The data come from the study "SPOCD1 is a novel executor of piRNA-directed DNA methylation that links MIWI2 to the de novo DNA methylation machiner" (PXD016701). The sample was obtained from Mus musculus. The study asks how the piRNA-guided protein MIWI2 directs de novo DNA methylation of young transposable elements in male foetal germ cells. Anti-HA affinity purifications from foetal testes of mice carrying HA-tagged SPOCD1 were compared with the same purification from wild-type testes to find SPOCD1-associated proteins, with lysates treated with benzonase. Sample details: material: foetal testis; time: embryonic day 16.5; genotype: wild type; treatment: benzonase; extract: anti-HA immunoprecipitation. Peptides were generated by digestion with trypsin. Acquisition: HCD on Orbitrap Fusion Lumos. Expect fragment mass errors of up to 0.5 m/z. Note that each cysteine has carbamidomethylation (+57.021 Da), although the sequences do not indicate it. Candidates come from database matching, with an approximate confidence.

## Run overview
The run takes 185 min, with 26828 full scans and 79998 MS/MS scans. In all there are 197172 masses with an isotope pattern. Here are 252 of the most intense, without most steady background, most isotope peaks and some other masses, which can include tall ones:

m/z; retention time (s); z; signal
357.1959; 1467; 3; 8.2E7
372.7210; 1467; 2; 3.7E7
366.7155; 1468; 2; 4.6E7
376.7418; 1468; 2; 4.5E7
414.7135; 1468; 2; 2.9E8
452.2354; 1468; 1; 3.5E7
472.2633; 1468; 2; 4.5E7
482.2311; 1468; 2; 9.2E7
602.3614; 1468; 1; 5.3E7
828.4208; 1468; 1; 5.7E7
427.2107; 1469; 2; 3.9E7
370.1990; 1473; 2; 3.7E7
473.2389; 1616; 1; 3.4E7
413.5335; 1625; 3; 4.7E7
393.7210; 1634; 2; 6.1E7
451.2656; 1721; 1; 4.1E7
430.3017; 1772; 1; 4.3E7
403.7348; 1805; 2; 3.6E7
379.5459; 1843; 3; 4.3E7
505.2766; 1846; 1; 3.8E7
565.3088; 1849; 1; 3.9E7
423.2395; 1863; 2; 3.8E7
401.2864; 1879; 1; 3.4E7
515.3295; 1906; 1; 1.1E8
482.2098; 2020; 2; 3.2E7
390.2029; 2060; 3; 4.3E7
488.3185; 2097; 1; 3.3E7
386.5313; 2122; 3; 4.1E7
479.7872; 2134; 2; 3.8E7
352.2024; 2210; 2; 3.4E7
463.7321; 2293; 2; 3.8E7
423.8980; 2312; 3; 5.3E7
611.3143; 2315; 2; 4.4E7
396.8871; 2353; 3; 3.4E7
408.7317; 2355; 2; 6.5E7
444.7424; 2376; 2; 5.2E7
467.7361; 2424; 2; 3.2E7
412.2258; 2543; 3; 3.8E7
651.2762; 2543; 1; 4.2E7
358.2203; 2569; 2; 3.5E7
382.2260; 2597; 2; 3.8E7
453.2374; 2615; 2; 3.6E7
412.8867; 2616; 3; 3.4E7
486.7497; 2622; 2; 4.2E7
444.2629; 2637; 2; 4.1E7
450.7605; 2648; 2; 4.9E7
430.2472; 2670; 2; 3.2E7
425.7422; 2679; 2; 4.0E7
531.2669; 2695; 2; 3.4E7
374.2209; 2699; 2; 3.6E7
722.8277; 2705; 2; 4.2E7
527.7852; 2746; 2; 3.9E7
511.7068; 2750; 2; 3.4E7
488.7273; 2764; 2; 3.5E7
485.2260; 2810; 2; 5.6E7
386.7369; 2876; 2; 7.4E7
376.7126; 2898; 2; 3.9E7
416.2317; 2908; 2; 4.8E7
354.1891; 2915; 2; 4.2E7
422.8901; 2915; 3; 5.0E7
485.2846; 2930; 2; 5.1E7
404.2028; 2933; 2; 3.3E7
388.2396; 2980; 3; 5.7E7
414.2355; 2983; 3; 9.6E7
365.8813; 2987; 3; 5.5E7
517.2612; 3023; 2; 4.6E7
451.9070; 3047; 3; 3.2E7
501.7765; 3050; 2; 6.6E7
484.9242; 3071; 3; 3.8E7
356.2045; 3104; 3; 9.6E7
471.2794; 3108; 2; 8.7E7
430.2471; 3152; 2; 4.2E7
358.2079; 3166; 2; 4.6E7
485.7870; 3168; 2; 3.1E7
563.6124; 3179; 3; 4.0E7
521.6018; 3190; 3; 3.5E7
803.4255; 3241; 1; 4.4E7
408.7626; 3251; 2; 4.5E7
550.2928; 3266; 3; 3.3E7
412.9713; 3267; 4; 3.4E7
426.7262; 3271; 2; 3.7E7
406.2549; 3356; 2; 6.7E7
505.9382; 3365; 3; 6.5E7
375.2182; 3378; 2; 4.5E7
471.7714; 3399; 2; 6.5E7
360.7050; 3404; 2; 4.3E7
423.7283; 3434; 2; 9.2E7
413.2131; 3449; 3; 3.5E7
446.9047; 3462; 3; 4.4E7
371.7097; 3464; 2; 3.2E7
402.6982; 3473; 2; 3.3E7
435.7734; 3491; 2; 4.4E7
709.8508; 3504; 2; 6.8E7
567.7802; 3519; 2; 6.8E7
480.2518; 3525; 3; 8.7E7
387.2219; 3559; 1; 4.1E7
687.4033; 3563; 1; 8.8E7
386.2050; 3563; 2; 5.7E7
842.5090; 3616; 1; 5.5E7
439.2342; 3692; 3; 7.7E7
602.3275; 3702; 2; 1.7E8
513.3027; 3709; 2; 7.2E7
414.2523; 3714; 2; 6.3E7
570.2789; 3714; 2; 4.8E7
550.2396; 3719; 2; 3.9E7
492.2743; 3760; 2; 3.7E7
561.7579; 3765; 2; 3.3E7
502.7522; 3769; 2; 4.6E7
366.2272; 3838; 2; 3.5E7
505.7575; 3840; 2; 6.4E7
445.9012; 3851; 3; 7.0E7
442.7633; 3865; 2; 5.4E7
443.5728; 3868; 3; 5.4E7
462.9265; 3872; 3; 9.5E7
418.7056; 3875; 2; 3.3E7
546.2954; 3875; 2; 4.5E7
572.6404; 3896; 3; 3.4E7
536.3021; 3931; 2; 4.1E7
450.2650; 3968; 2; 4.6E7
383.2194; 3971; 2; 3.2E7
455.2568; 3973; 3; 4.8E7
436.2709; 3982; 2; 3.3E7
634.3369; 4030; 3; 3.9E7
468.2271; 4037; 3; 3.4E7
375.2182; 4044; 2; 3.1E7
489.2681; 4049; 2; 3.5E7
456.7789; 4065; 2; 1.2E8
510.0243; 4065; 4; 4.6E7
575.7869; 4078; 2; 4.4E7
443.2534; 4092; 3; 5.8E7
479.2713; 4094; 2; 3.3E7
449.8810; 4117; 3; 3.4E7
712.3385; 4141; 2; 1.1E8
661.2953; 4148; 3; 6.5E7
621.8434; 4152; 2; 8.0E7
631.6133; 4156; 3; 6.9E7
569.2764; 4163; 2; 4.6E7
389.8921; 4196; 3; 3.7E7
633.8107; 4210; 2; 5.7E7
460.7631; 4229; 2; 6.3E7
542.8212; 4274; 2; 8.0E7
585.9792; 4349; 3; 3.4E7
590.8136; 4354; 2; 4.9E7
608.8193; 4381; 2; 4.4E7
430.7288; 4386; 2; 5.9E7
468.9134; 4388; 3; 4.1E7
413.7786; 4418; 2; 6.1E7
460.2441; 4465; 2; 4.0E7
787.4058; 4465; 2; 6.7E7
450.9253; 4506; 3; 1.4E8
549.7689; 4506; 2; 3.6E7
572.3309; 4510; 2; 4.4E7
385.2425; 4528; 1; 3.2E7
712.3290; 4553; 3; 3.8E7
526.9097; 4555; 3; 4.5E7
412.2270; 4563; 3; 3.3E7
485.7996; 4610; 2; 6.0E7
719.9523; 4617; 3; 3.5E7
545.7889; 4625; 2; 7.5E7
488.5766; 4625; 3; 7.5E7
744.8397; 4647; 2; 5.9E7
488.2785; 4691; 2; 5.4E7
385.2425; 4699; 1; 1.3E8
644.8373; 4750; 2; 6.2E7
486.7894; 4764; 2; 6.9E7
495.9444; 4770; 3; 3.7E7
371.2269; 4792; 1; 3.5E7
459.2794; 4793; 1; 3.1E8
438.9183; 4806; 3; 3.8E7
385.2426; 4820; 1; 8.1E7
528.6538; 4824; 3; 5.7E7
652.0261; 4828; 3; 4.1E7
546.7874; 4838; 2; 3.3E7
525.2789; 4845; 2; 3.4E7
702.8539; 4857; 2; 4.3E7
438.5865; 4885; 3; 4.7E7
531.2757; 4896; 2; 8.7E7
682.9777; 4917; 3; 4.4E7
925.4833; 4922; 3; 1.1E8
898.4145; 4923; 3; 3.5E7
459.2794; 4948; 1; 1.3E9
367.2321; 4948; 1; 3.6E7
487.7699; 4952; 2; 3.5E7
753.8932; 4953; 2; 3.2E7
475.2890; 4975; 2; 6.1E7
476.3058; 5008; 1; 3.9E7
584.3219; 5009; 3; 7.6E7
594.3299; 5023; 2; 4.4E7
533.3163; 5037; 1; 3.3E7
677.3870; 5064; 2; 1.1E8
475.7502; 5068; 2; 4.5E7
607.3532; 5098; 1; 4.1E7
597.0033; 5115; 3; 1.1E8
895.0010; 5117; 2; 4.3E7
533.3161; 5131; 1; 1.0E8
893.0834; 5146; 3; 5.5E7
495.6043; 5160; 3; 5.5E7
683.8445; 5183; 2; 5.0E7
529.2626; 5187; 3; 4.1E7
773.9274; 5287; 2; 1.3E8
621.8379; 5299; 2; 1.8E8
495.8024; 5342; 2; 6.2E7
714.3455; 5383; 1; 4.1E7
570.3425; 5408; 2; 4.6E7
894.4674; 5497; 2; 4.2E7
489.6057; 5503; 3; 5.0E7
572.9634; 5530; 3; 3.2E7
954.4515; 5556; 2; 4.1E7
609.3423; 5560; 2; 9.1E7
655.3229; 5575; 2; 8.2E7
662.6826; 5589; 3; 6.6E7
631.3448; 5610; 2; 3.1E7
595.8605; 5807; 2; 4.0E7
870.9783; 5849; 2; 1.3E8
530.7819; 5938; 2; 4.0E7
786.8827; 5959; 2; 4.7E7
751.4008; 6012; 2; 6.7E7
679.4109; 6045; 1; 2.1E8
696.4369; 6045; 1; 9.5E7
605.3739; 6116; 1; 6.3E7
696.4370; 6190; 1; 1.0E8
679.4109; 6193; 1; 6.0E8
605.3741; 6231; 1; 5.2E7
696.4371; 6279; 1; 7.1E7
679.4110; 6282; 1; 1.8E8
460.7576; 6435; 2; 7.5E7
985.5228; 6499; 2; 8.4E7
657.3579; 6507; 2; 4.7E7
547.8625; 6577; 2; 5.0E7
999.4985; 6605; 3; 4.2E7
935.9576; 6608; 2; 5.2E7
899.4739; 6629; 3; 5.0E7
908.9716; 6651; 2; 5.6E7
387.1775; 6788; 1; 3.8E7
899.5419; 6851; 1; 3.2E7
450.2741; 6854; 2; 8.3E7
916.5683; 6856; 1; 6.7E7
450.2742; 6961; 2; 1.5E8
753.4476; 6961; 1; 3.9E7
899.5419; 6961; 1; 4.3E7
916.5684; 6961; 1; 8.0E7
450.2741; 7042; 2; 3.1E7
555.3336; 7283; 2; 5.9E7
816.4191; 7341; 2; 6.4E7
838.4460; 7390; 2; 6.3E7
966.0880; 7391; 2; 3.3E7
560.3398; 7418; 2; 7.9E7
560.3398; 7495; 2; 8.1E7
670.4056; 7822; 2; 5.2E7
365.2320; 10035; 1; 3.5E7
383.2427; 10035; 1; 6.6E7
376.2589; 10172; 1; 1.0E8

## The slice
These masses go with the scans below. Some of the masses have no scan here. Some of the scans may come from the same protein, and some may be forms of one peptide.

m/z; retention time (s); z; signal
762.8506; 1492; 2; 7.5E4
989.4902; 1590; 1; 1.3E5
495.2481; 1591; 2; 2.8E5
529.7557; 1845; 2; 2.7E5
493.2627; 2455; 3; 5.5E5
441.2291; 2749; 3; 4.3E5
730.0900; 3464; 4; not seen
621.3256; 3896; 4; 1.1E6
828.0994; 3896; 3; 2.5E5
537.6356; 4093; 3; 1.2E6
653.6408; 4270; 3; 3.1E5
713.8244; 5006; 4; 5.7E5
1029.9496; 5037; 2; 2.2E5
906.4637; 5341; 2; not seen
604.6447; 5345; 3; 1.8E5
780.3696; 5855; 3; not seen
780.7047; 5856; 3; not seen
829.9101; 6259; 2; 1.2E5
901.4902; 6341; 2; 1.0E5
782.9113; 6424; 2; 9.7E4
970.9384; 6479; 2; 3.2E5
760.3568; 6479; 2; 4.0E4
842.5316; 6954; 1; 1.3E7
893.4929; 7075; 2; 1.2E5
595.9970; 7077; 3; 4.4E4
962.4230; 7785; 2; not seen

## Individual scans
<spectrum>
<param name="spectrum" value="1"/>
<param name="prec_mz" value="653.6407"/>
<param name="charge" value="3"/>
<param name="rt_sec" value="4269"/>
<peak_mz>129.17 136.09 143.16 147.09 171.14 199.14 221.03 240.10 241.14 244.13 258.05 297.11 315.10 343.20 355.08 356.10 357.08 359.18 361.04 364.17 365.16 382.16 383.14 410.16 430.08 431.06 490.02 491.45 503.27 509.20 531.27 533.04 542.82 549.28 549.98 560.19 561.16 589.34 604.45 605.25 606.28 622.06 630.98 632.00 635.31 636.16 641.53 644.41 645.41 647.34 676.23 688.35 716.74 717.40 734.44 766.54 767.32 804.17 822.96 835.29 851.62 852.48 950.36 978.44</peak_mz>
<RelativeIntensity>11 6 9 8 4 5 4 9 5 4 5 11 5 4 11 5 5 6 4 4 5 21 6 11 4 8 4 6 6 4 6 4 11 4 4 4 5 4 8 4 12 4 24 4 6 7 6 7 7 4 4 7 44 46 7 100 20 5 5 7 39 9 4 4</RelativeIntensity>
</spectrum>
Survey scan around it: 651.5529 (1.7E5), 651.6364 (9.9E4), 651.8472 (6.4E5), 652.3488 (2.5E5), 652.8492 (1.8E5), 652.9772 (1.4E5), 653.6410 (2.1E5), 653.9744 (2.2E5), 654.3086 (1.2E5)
ID: EQGIVGDYDFTKSESQR
Confidence: near certain, 99%
From: Serine/threonine-protein kinase 31 (Stk31, Q99MW1)
Fragment annotation: {"766.54": "y13^2", "716.74": "y12^2", "851.62": "y15^2", "630.98": "y10^2", "606.28": "y5", "297.11": "b3-H2O", "410.16": "b4-H2O", "240.10": "b2-H2O", "604.45": "b11-H2O^2", "688.35": "y11^2", "835.29": "y7", "734.44": "y6", "136.09": "immonium Y", "822.96": "y14^2", "315.10": "b3", "258.05": "b2"}

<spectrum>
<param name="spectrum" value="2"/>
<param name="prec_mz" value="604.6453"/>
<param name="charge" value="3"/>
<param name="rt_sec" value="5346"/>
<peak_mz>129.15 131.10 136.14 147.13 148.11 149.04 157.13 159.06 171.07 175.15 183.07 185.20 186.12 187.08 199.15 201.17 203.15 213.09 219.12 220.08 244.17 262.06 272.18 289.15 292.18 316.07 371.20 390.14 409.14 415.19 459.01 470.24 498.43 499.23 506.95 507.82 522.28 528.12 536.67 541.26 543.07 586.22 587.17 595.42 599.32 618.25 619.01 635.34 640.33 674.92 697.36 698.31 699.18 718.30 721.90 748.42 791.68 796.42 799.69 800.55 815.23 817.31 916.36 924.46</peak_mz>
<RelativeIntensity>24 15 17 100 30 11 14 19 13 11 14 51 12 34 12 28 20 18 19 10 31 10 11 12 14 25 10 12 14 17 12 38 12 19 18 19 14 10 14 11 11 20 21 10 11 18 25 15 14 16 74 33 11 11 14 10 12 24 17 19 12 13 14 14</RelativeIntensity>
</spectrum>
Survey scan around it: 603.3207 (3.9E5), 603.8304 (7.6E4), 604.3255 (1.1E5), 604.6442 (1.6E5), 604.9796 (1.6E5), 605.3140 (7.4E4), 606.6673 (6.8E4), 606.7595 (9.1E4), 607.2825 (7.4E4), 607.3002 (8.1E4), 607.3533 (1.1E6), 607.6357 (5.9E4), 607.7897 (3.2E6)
ID: GEEVVLTCQVGGLPEPK
Confidence: near certain, 99%
From: Obscurin-like protein 1 (Obsl1, D3YYU8)
Fragment annotation: {"147.13": "y1", "697.36": "y7", "470.24": "y4", "187.08": "b2", "698.31": "y7+i", "244.17": "y2", "316.07": "b3", "796.42": "y8", "159.06": "a2", "415.19": "b4", "292.18": "y5^2", "924.46": "y9", "640.33": "y6"}

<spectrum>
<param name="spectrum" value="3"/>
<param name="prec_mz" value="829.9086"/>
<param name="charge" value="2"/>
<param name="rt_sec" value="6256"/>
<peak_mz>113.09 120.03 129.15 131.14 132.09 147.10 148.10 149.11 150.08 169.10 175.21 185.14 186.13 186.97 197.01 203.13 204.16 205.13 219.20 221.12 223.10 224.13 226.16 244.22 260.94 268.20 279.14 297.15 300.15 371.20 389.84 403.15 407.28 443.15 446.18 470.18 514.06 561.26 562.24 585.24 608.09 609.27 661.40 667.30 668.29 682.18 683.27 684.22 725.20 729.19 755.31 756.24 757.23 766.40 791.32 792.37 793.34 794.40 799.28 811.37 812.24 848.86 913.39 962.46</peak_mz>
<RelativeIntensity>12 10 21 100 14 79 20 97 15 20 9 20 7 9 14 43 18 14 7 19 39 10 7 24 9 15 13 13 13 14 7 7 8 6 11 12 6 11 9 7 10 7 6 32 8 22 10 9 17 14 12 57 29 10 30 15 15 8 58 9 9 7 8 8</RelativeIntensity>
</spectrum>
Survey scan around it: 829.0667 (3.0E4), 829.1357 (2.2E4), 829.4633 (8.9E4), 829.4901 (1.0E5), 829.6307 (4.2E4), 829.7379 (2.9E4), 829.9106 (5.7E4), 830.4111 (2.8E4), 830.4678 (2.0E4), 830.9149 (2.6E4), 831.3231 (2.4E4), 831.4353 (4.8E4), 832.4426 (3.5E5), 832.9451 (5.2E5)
ID: SDPVAYLM[Oxidation]VPYYPK
Confidence: near certain, 99%
From: Serine/threonine-protein kinase 31 (Stk31, Q99MW1)
Fragment annotation: {"147.10": "y1", "203.13": "b2", "667.30": "y5", "244.22": "y2", "129.15": "y1-H2O", "185.14": "b2-H2O", "371.20": "a4", "729.19": "y12^2", "300.15": "b3", "470.18": "b5", "766.40": "y6", "175.21": "a2", "913.39": "y7", "668.29": "y5+i", "407.28": "y3", "226.16": "y2-H2O", "514.06": "y8^2"}

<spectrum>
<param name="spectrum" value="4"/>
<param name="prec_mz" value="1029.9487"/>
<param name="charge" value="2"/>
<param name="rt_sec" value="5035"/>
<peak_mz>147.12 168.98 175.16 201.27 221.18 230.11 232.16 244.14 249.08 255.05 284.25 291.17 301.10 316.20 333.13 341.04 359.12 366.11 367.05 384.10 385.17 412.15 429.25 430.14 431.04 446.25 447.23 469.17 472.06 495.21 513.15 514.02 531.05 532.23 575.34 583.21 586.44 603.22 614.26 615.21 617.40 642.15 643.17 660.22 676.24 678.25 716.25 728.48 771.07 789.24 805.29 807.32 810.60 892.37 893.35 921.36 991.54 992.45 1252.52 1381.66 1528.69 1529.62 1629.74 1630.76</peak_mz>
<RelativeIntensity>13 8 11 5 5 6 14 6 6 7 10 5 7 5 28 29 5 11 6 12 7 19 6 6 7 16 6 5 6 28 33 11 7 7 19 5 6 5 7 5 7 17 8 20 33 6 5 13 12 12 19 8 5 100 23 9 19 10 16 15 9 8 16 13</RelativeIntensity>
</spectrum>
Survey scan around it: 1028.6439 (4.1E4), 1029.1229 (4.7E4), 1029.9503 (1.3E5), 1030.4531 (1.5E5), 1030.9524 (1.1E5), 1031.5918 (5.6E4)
ID: EGDGATFECTVSETEITGR
Confidence: near certain, 99%
From: Obscurin-like protein 1 (Obsl1, D3YYU8)
Fragment annotation: {"892.37": "y8", "676.24": "y6", "513.15": "b6-H2O", "341.04": "b4-H2O", "333.13": "y3", "893.35": "y8+i", "660.22": "b7-H2O", "575.34": "y5", "805.29": "y7", "412.15": "b5-H2O", "991.54": "y9", "1252.52": "y11", "446.25": "y4", "1629.74": "y14", "1381.66": "y12", "232.16": "y2", "1630.76": "y14+i", "789.24": "b8-H2O", "175.16": "y1", "514.02": "b6-H2O+i", "992.45": "y9+i", "1528.69": "y13", "168.98": "b2-H2O", "807.32": "b8", "1529.62": "y13+i", "531.05": "b6", "430.14": "b5", "429.25": "y4-NH3", "678.25": "b7", "447.23": "y4+i", "316.20": "y3-NH3", "359.12": "b4"}

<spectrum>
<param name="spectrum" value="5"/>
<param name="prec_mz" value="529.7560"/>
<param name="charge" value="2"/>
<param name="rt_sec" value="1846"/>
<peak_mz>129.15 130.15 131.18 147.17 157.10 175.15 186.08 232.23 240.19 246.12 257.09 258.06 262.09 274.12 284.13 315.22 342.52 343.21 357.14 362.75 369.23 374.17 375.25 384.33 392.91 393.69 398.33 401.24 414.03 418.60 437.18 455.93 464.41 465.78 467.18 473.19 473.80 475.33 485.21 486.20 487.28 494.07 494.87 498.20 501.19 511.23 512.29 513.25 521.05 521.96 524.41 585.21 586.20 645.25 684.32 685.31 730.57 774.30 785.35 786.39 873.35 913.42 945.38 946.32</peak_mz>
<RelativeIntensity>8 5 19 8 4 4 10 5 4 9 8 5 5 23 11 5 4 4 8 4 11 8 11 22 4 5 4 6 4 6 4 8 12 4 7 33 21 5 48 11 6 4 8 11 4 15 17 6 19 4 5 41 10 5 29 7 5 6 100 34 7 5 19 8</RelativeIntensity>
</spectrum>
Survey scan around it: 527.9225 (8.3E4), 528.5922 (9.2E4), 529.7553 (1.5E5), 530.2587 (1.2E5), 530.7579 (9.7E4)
ID: ICTVSEHGR
Confidence: near certain, 99%
From: Obscurin-like protein 1 (Obsl1, D3YYU8)
Fragment annotation: {"785.35": "y7", "585.21": "y5", "786.39": "y7+i", "473.19": "y8^2", "684.32": "y6", "274.12": "b2", "384.33": "y7-H2O^2", "945.38": "y8", "521.05": "parent-H2O^2", "464.41": "y8-H2O^2", "369.23": "y3", "284.13": "y5-H2O^2", "375.25": "b3", "498.20": "y4", "586.20": "y5+i", "246.12": "a2", "946.32": "y8+i", "357.14": "b3-H2O", "257.09": "b2-NH3", "685.31": "y6+i", "232.23": "y2", "175.15": "y1", "157.10": "y1-H2O"}

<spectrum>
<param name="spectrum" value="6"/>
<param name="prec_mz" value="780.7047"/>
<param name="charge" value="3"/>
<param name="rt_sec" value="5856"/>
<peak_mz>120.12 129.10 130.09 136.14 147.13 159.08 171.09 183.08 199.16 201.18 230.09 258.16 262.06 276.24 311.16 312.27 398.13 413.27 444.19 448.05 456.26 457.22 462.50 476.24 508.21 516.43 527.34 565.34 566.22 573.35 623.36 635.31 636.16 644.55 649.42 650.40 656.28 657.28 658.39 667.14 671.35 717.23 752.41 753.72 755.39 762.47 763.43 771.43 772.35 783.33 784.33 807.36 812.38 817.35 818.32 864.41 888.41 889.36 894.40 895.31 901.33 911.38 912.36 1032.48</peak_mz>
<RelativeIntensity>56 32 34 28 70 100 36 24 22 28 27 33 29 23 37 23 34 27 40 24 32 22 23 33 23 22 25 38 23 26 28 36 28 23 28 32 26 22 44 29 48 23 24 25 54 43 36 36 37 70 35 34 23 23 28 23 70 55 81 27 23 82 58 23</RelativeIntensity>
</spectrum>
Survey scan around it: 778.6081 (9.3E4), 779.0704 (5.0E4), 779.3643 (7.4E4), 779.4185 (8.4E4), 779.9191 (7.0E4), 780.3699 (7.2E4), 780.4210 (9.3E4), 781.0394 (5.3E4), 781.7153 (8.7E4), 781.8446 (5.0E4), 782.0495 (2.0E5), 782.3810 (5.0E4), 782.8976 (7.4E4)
ID: LERQEVGSDDWIQCFSIEK isolated at M+1
Confidence: near certain, 99%
From: Obscurin-like protein 1 (Obsl1, D3YYU8)
Fragment annotation: {"159.08": "immonium W", "911.38": "y7", "783.33": "y6", "147.13": "y1", "912.36": "y7+i", "120.12": "immonium F", "755.39": "b6", "658.39": "b11^2", "565.34": "b10^2", "784.33": "y6+i", "476.24": "y4", "456.26": "y7^2", "129.10": "y1-H2O", "623.36": "y5", "649.42": "b11-H2O^2", "656.28": "b5", "527.34": "b4", "1032.48": "b17^2", "276.24": "y2", "508.21": "b9^2", "812.38": "b7"}

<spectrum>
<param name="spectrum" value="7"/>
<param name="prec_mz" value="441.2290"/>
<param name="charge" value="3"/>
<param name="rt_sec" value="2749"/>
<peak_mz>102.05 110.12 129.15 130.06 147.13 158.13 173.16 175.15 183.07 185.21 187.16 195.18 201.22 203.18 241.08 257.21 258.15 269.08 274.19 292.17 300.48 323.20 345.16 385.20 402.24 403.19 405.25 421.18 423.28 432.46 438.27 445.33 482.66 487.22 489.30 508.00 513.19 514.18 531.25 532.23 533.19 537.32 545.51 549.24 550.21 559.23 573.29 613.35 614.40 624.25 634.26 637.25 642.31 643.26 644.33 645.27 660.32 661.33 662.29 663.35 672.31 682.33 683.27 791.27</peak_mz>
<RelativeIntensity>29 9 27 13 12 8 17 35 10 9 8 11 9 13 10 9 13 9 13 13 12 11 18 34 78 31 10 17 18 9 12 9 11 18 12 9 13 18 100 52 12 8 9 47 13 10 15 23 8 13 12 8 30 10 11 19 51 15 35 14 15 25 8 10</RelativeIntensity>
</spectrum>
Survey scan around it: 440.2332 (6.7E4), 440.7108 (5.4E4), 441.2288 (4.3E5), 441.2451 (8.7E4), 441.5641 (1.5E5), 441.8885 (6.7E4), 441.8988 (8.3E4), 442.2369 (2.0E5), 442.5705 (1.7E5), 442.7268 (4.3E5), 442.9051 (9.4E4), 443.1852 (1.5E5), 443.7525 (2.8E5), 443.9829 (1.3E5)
ID: KYEQIEEGAVR
Confidence: near certain, 99%
From: Obscurin-like protein 1 (Obsl1, D3YYU8)
Fragment annotation: {"531.25": "y5", "402.24": "y4", "660.32": "y6", "549.24": "b4", "175.15": "y1", "662.29": "b5", "385.20": "y4-NH3", "345.16": "y3", "421.18": "b3", "661.33": "y6+i", "663.35": "b5+i", "550.21": "b4+i", "292.17": "b2", "274.19": "y2", "489.30": "b8^2", "644.33": "b5-H2O"}

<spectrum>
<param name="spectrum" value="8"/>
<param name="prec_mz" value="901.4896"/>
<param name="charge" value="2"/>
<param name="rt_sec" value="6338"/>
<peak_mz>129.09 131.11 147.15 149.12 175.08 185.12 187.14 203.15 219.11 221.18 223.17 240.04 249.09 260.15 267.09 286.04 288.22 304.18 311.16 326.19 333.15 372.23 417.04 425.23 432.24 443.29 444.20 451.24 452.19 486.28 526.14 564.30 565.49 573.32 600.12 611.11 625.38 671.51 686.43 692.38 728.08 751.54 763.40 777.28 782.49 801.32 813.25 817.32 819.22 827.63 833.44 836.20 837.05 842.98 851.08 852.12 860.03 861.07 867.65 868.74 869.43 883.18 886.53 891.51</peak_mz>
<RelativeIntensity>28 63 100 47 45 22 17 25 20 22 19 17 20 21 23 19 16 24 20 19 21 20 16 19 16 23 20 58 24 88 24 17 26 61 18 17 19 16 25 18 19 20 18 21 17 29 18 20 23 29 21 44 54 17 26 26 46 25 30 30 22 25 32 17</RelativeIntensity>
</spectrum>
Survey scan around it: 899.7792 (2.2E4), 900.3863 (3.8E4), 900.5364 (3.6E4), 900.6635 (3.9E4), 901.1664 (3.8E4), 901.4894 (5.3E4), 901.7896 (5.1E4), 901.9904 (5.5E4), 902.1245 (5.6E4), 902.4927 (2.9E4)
ID: ASVNAM[Oxidation]VGGLSLLSPELK
Confidence: very likely, 90%
From: Serine/threonine-protein kinase 31 (Stk31, Q99MW1)
Fragment annotation: {"147.15": "y1", "486.28": "y4", "131.11": "a2", "573.32": "y5", "886.53": "y8", "129.09": "y1-H2O", "686.43": "y6", "443.29": "b5", "260.15": "y2", "372.23": "b4", "425.23": "b5-H2O", "782.49": "y7-NH3"}

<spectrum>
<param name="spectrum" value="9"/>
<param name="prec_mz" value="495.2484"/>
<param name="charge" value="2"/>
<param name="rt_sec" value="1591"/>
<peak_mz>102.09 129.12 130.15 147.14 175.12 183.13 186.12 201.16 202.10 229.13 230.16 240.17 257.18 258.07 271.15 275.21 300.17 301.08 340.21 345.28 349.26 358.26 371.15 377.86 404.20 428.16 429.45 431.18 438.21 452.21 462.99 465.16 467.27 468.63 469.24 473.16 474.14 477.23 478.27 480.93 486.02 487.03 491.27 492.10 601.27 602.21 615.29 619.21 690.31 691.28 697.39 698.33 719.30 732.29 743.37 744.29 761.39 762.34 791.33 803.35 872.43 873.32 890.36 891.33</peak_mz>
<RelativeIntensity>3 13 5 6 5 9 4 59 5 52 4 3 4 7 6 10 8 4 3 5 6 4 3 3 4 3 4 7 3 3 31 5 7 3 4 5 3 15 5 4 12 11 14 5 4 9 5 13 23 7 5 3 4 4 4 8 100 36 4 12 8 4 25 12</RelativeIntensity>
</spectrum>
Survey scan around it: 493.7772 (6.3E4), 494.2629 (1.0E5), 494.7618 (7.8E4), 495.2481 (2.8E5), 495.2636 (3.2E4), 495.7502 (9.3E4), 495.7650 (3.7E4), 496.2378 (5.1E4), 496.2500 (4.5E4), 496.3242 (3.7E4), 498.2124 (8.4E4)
ID: VEAAQSEQK
Confidence: near certain, 99%
From: Nuclear cap-binding protein subunit 1 (Ncbp1, Q3UYV9)
Fragment annotation: {"761.39": "y7", "201.16": "a2", "229.13": "b2", "762.34": "y7+i", "890.36": "y8", "690.31": "y6", "491.27": "y4", "129.12": "y1-H2O", "619.21": "y5", "486.02": "parent-H2O^2", "891.33": "y8+i", "275.21": "y2", "602.21": "y5-NH3", "300.17": "b3", "872.43": "y8-H2O", "691.28": "y6+i", "147.14": "y1", "697.39": "b7-H2O", "492.10": "y4+i", "473.16": "y4-H2O", "257.18": "y2-H2O", "404.20": "y3", "743.37": "y7-H2O", "601.27": "y5-H2O", "371.15": "b4"}

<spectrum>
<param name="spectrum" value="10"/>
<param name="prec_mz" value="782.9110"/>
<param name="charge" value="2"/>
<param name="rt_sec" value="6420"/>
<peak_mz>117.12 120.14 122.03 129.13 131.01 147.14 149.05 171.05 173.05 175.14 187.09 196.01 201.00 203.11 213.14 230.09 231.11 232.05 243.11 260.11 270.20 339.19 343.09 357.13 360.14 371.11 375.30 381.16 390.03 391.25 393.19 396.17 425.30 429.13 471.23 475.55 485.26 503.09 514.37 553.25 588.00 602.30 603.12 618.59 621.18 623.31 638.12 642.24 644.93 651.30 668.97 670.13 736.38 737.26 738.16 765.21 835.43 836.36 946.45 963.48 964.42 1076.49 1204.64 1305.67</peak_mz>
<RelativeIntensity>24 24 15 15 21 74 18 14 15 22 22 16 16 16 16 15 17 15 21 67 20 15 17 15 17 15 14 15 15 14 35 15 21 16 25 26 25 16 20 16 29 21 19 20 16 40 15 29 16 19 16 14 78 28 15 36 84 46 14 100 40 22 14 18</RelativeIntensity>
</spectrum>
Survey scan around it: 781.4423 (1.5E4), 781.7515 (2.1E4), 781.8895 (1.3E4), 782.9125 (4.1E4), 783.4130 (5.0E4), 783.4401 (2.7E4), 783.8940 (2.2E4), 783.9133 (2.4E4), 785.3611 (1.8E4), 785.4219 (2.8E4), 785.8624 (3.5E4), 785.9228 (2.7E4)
ID: VCTQLQVLTEAFR
Confidence: near certain, 99%
From: Peflin (Pef1, Q8BFY6)
Fragment annotation: {"963.48": "y8", "835.43": "y7", "736.38": "y6", "260.11": "b2", "836.36": "y7+i", "623.31": "y5", "964.42": "y8+i", "393.19": "y3", "737.26": "y6+i", "471.23": "b4-H2O", "120.14": "immonium F", "175.14": "y1", "1076.49": "y9", "602.30": "b5", "1305.67": "y11", "343.09": "b3-H2O", "375.30": "y3-H2O", "1204.64": "y10", "946.45": "y8-NH3"}

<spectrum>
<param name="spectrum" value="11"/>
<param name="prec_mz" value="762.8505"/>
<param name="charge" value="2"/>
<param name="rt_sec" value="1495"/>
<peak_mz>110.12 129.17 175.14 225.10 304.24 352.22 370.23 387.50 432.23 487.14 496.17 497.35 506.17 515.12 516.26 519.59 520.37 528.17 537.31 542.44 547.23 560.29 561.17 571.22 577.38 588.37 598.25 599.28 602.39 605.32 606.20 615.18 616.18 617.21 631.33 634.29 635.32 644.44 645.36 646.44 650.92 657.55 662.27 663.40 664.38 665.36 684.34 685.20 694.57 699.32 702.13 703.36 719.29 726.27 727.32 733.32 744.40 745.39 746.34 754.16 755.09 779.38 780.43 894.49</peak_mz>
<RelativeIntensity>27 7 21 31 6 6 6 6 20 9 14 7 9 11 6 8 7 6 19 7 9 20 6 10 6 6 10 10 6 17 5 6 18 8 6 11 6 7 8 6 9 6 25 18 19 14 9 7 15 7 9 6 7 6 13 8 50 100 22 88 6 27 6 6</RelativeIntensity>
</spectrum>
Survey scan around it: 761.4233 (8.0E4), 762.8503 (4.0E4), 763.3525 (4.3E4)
ID: HSYENDGGQPHKR
Confidence: near certain, 99%
From: Nuclear cap-binding protein subunit 1 (Ncbp1, Q3UYV9)
Fragment annotation: {"754.16": "parent-H2O^2", "225.10": "b2", "779.38": "y7", "175.14": "y1", "537.31": "y4", "694.57": "y12^2", "665.36": "y5", "650.92": "y11^2", "894.49": "y8", "780.43": "y7+i", "370.23": "b3-H2O", "631.33": "b5"}

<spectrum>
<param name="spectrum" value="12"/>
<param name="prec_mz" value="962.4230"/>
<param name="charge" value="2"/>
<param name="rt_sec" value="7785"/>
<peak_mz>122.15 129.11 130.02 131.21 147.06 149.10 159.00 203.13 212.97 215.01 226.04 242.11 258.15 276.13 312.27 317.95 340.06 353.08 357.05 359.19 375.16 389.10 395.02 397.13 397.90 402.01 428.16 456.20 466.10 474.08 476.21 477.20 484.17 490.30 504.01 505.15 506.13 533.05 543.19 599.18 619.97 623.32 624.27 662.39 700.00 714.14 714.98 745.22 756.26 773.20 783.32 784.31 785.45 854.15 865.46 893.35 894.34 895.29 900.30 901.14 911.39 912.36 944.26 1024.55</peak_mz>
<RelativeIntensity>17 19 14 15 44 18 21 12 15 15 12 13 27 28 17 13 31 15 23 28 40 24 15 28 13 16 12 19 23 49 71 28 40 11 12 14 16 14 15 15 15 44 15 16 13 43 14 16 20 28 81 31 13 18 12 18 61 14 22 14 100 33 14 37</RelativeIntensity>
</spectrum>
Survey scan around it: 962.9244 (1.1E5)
ID: [Gln->pyro-Glu]-QEVGSDDWIQCFSIEK
Confidence: near certain, 99%
From: Obscurin-like protein 1 (Obsl1, D3YYU8)
Fragment annotation: {"911.39": "y7", "783.32": "y6", "476.21": "y4", "894.34": "y7-NH3", "623.32": "y5", "147.06": "y1", "714.14": "b7", "484.17": "b5", "1024.55": "y8", "912.36": "y7+i", "340.06": "b3", "784.31": "y6+i", "397.13": "b4", "276.13": "y2", "477.20": "y4+i", "258.15": "y2-H2O", "389.10": "y3", "466.10": "b5-H2O", "900.30": "b8", "159.00": "immonium W", "129.11": "y1-H2O", "456.20": "a5", "893.35": "y7-H2O", "212.97": "a2", "599.18": "b6", "624.27": "y5+i", "714.98": "b7+i", "895.29": "y7-NH3+i", "901.14": "b8+i"}

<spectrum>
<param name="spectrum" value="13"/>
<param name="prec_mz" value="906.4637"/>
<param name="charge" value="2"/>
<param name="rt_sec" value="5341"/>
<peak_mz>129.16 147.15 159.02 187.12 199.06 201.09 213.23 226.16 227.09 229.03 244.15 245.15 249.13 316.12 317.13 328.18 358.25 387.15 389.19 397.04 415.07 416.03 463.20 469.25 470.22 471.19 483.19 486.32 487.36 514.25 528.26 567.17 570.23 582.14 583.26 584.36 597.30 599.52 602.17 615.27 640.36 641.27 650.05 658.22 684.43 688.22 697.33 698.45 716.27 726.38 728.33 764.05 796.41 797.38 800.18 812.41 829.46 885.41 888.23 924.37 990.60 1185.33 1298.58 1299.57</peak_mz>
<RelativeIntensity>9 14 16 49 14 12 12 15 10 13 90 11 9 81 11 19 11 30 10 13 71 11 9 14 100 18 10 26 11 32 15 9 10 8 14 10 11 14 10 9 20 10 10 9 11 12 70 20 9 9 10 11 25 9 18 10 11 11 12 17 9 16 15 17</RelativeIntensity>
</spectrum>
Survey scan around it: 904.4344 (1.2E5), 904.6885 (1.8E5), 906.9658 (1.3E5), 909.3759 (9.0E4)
The same neutral mass as scan 2, at another charge and at about the same time. Shared peaks include scan 2's b4, y1, y2, y4, y6, y7, y8 and y9.
ID: GEEVVLTCQVGGLPEPK
Confidence: near certain, 99%
From: Obscurin-like protein 1 (Obsl1, D3YYU8)
Fragment annotation: {"470.22": "y4", "244.15": "y2", "316.12": "b3", "415.07": "b4", "697.33": "y7", "187.12": "b2", "514.25": "b5", "387.15": "a4", "796.41": "y8", "640.36": "y6", "698.45": "y7+i", "471.19": "y4+i", "924.37": "y9", "159.02": "a2", "226.16": "y2-H2O", "1298.58": "y12", "583.26": "y5", "147.15": "y1", "397.04": "b4-H2O", "888.23": "b8", "416.03": "b4+i", "641.27": "y6+i", "650.05": "y12^2", "728.33": "b7", "129.16": "y1-H2O", "797.38": "y8+i"}

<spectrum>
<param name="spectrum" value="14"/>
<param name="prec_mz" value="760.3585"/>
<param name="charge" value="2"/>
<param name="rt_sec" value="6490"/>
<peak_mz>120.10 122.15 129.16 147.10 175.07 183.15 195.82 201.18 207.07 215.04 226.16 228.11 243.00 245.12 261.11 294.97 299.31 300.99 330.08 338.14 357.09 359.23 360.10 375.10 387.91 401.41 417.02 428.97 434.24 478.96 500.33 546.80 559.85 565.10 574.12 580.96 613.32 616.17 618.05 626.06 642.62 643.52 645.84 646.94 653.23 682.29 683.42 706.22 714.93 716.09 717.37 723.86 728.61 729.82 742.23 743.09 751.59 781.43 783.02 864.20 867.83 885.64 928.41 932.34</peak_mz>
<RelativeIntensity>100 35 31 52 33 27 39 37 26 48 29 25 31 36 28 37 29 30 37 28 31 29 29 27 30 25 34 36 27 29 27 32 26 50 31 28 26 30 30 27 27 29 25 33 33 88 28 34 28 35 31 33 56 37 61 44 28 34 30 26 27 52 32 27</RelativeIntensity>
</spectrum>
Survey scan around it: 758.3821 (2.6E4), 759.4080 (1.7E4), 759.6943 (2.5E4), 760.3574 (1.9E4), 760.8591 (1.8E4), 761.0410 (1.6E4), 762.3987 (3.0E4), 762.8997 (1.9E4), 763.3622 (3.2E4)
ID: LSFEDFVTM[Oxidation]TASR
Confidence: very likely, 95%
From: Peflin (Pef1, Q8BFY6)
Fragment annotation: {"120.10": "immonium F", "682.29": "y6", "201.18": "b2", "781.43": "y7", "175.07": "y1", "928.41": "y8", "751.59": "parent-H2O^2", "683.42": "y6+i", "183.15": "b2-H2O", "434.24": "y4"}

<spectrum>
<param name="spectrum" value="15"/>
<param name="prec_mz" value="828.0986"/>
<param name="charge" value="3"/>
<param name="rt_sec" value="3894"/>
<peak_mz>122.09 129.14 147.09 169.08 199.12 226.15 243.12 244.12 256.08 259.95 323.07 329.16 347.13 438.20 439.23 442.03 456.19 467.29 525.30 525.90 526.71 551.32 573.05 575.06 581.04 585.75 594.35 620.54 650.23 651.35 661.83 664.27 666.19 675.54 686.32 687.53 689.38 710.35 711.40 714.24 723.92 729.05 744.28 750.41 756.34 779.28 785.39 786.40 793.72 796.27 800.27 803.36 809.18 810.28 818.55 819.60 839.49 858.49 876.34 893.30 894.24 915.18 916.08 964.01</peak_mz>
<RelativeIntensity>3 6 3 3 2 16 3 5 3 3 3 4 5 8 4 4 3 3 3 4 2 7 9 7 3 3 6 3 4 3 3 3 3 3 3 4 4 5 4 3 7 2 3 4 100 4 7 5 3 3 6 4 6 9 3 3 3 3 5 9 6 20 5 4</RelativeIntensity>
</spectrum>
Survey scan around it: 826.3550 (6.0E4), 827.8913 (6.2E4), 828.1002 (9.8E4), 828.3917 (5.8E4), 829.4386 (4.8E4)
ID: ESPPQDPDENPKPVLEPLKGAPK
Confidence: very likely, 90%
From: Obscurin-like protein 1 (Obsl1, D3YYU8)
Fragment annotation: {"756.34": "y21^3", "915.18": "y17^2", "226.15": "y2-H2O", "710.35": "y7", "244.12": "y2", "687.53": "y13^2", "147.09": "y1", "839.49": "y8", "199.12": "b2-H2O"}

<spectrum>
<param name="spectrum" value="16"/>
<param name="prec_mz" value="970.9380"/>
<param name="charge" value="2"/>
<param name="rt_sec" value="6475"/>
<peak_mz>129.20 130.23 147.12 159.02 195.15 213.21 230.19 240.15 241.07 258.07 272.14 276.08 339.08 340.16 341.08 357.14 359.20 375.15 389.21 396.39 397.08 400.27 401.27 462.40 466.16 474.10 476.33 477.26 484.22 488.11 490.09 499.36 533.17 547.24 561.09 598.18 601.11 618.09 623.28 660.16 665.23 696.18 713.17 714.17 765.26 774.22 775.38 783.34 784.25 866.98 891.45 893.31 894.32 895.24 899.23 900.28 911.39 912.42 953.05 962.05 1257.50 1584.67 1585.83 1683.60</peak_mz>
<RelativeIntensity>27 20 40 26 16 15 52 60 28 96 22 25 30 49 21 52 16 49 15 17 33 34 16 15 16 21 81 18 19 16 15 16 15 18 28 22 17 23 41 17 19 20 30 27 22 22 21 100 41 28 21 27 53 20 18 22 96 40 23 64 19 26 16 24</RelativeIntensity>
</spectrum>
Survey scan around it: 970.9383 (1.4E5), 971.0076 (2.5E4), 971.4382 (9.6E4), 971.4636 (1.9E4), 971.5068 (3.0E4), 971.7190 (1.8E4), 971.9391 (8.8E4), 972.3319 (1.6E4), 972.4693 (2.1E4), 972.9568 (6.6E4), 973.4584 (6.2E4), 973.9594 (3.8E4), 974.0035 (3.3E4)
Compared with scan 12, this peptide measures about 17.03 Da heavier. The peaks in common include that scan's y1, y2, y3, y4, y5, y6 and y7. Shifted by that mass: scan 12's b3 to 357.14.
ID: QEVGSDDWIQCFSIEK
Confidence: near certain, 99%
From: Obscurin-like protein 1 (Obsl1, D3YYU8)
Fragment annotation: {"783.34": "y6", "911.39": "y7", "258.07": "b2", "476.33": "y4", "962.05": "parent-H2O^2", "240.15": "b2-H2O", "357.14": "b3", "230.19": "a2", "340.16": "b3-NH3", "623.28": "y5", "784.25": "y6+i", "147.12": "y1", "912.42": "y7+i", "397.08": "b4-NH3", "713.17": "b7-H2O", "339.08": "b3-H2O", "893.31": "y7-H2O", "1584.67": "y13", "159.02": "immonium W", "276.08": "y2", "1683.60": "y14", "900.28": "b8-NH3", "598.18": "b6-H2O", "765.26": "y6-H2O", "484.22": "b5-NH3", "477.26": "y4+i", "899.23": "b8-H2O", "1585.83": "y13+i", "389.21": "y3"}

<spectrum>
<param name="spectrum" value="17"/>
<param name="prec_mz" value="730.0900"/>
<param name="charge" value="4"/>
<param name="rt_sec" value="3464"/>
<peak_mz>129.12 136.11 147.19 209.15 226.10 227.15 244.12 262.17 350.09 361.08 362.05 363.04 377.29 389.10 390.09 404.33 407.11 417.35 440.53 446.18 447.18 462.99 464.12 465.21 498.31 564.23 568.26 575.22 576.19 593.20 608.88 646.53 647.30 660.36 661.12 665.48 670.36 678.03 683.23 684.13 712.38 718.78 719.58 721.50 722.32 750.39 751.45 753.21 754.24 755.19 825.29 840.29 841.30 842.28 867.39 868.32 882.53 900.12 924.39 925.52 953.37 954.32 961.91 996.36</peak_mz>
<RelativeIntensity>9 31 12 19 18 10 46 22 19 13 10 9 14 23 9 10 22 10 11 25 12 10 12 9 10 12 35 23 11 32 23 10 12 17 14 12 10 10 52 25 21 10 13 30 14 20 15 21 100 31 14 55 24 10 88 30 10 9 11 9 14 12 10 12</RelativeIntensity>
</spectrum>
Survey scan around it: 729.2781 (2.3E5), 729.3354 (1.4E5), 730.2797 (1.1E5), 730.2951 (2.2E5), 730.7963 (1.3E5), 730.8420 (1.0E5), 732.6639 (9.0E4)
ID: AHAGQVTCVAASPHKDSVFLSCSEDSR isolated at M+1
Confidence: near certain, 99%
From: Methylosome protein WDR77 (Wdr77, Q99J09)
Fragment annotation: {"840.29": "y7", "244.12": "y2-H2O", "593.20": "y5", "841.30": "y7+i", "575.22": "y5-H2O", "262.17": "y2", "753.21": "y6", "209.15": "b2", "377.29": "y3 or y6^2", "953.37": "y8", "825.29": "b8", "564.23": "b6", "647.30": "b7-H2O", "924.39": "b9", "498.31": "b10^2", "882.53": "y15^2", "961.91": "y17^2"}

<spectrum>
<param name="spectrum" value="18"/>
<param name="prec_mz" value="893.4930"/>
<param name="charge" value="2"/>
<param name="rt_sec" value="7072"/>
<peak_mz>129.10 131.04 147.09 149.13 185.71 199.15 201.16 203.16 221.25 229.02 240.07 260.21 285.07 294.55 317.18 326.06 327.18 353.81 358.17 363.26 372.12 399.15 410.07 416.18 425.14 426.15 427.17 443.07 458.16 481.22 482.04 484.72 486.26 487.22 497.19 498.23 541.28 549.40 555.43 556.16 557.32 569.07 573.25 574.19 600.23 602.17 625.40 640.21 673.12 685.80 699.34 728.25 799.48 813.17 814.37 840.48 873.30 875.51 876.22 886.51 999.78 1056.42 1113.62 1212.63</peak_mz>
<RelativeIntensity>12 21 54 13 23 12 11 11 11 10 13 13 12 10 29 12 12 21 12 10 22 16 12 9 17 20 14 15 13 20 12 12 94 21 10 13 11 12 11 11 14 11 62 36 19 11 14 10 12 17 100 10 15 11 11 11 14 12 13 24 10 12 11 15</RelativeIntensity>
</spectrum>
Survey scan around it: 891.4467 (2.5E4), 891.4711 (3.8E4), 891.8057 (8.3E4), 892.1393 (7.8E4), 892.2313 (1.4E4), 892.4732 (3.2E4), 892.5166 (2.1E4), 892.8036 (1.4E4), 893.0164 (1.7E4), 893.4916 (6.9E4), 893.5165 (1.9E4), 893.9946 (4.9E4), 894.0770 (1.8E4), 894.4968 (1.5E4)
Against scan 8, the neutral mass is about 15.99 Da lighter. The peaks in common include that scan's b4, b5, y1, y2, y4, y5 and y8.
ID: ASVNAMVGGLSLLSPELK
Confidence: near certain, 99%
From: Serine/threonine-protein kinase 31 (Stk31, Q99MW1)
Fragment annotation: {"486.26": "y4", "573.25": "y5", "147.09": "y1", "886.51": "y8", "372.12": "b4", "487.22": "y4+i", "131.04": "a2", "426.15": "b5-NH3", "425.14": "b5-H2O", "443.07": "b5", "799.48": "y7", "1212.63": "y12", "557.32": "y11^2 or b6-NH3", "260.21": "y2", "240.07": "b3-H2O", "129.10": "y1-H2O", "1056.42": "y10", "1113.62": "y11", "556.16": "b6-H2O"}

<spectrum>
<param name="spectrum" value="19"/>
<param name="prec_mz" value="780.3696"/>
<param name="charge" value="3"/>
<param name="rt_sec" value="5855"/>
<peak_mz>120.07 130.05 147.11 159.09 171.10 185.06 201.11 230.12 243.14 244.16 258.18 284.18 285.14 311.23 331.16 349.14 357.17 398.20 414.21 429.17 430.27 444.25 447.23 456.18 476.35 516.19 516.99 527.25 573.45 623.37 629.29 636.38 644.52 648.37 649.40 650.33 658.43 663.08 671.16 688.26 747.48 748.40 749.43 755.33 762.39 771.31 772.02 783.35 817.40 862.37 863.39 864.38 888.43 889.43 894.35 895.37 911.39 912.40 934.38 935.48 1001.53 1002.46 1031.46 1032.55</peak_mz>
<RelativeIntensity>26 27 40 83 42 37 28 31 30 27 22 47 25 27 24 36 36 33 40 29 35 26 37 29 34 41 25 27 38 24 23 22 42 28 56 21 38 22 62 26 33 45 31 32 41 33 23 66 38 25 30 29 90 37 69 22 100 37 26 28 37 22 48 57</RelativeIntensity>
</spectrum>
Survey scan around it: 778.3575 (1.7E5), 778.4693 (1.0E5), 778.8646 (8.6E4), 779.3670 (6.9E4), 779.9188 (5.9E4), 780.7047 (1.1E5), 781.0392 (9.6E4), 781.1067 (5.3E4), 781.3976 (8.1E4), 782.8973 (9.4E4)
Against scan 16, this peptide measures about 398.23 Da heavier. Recurring here: that scan's y1, y4, y5, y6 and y7. Shifted by that mass: that scan's b3 to 755.33 (b6 here).
ID: LERQEVGSDDWIQCFSIEK
Confidence: near certain, 99%
From: Obscurin-like protein 1 (Obsl1, D3YYU8)
Fragment annotation: {"911.39": "y7", "159.09": "immonium W", "783.35": "y6", "1032.55": "b17^2", "147.11": "y1", "658.43": "b11^2", "912.40": "y7+i", "476.35": "y4", "755.33": "b6", "243.14": "b2", "456.18": "y7^2", "130.05": "y1-NH3", "527.25": "b4", "120.07": "immonium F", "623.37": "y5", "258.18": "y2-H2O"}

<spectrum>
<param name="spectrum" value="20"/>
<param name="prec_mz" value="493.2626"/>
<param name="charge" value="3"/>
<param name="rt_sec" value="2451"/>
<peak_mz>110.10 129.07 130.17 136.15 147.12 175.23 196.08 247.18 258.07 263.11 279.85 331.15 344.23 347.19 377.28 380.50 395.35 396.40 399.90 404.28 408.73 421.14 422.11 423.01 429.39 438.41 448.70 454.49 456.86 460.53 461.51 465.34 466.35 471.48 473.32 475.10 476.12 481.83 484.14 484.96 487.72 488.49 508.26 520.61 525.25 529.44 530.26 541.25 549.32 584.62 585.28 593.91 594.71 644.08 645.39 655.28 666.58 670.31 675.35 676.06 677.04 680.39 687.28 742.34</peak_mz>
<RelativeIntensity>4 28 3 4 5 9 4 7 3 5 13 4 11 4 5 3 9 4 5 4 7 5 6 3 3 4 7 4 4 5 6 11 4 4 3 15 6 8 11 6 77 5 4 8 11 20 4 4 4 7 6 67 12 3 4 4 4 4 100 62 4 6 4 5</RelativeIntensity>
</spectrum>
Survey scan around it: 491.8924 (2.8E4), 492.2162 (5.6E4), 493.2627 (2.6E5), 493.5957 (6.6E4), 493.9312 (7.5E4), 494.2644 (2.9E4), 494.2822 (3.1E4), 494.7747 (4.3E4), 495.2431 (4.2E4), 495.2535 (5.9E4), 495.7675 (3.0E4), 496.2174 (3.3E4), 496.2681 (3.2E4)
Compared with scan 7, this peptide measures about 156.10 Da heavier. Recurring here: that scan's b3, b4 and y1.
ID: KYEQIEEGAVRR
Confidence: near certain, 99%
From: Obscurin-like protein 1 (Obsl1, D3YYU8)
Fragment annotation: {"675.35": "y11^2", "593.91": "y10^2", "529.44": "y9^2", "279.85": "y5^2", "525.25": "b9^2", "465.34": "y8^2", "344.23": "y6^2", "175.23": "y1", "421.14": "b3", "136.15": "immonium Y", "549.32": "b4", "331.15": "y2"}

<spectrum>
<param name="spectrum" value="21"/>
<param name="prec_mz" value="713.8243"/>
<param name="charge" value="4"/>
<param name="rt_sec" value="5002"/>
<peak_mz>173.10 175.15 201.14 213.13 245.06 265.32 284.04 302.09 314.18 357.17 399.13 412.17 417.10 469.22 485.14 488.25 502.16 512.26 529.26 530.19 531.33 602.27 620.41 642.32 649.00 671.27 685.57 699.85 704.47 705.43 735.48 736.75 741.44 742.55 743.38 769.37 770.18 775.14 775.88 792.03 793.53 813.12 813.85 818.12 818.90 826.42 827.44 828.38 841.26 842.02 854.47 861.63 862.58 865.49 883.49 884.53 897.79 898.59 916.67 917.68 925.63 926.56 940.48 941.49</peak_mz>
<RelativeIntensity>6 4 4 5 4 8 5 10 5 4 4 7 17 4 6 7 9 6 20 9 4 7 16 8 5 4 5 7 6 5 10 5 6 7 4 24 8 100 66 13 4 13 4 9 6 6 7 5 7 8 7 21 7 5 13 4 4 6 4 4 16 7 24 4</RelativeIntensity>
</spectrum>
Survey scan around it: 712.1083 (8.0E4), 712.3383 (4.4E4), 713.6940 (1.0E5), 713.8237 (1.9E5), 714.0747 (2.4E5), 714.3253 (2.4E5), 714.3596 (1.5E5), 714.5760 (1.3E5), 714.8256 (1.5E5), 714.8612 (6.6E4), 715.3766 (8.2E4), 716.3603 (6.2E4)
ID: DGEDLPDTCQSSCGHMHALVLPGVTR
Confidence: near certain, 99%
From: Obscurin-like protein 1 (Obsl1, D3YYU8)
Fragment annotation: {"775.14": "y21^3", "861.63": "y16^2", "529.26": "y5", "417.10": "b4", "925.63": "y9 or y17^2", "302.09": "b3", "818.12": "y15^2", "502.16": "a5 or b9^2", "642.32": "y6", "265.32": "y5^2", "854.47": "y8", "173.10": "b2", "741.44": "y7", "284.04": "b3-H2O", "399.13": "b4-H2O", "357.17": "y3-H2O", "175.15": "y1"}

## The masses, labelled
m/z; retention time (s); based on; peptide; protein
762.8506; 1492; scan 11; HSYENDGGQPHKR; Ncbp1
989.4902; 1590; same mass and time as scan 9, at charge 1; VEAAQSEQK; Ncbp1
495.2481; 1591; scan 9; VEAAQSEQK; Ncbp1
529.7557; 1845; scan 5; ICTVSEHGR; Obsl1
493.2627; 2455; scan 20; KYEQIEEGAVRR; Obsl1
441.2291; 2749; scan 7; KYEQIEEGAVR; Obsl1
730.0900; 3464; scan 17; AHAGQVTCVAASPHKDSVFLSCSEDSR isolated at M+1; Wdr77
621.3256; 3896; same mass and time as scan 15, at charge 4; ESPPQDPDENPKPVLEPLKGAPK; Obsl1
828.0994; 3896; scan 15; ESPPQDPDENPKPVLEPLKGAPK; Obsl1
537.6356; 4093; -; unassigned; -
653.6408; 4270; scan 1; EQGIVGDYDFTKSESQR; Stk31
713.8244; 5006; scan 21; DGEDLPDTCQSSCGHMHALVLPGVTR; Obsl1
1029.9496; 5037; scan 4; EGDGATFECTVSETEITGR; Obsl1
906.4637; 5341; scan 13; GEEVVLTCQVGGLPEPK; Obsl1
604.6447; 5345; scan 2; GEEVVLTCQVGGLPEPK; Obsl1
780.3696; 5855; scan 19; LERQEVGSDDWIQCFSIEK; Obsl1
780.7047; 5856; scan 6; LERQEVGSDDWIQCFSIEK isolated at M+1; Obsl1
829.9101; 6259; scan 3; SDPVAYLM[Oxidation]VPYYPK; Stk31
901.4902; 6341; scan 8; ASVNAM[Oxidation]VGGLSLLSPELK; Stk31
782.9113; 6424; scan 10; VCTQLQVLTEAFR; Pef1
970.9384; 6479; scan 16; QEVGSDDWIQCFSIEK; Obsl1
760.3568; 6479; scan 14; LSFEDFVTM[Oxidation]TASR; Pef1
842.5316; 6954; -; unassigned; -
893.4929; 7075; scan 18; ASVNAMVGGLSLLSPELK; Stk31
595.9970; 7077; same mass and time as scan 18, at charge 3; ASVNAMVGGLSLLSPELK; Stk31
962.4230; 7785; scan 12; [Gln->pyro-Glu]-QEVGSDDWIQCFSIEK; Obsl1

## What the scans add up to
- Scans 1, 3, 8 and 18: 3 peptides of Serine/threonine-protein kinase 31 (Stk31, Q99MW1). These scans cover residues 802-815 and 867-901 of its 1018 residues.
- Scans 2, 4, 5, 6, 7, 12, 13, 15, 16, 19, 20 and 21: 9 peptides of Obscurin-like protein 1 (Obsl1, D3YYU8). These scans cover residues 142-158, 231-253, 385-396, 464-489, 553-571, 592-600 and 1640-1658 of its 1804 residues.
- Scans 9 and 11: 2 peptides of Nuclear cap-binding protein subunit 1 (Ncbp1, Q3UYV9). These scans cover residues 6-18 and 699-707 of its 790 residues.
- Scans 10 and 14: 2 peptides of Peflin (Pef1, Q8BFY6). These scans cover residues 237-249 and 261-273 of its 275 residues.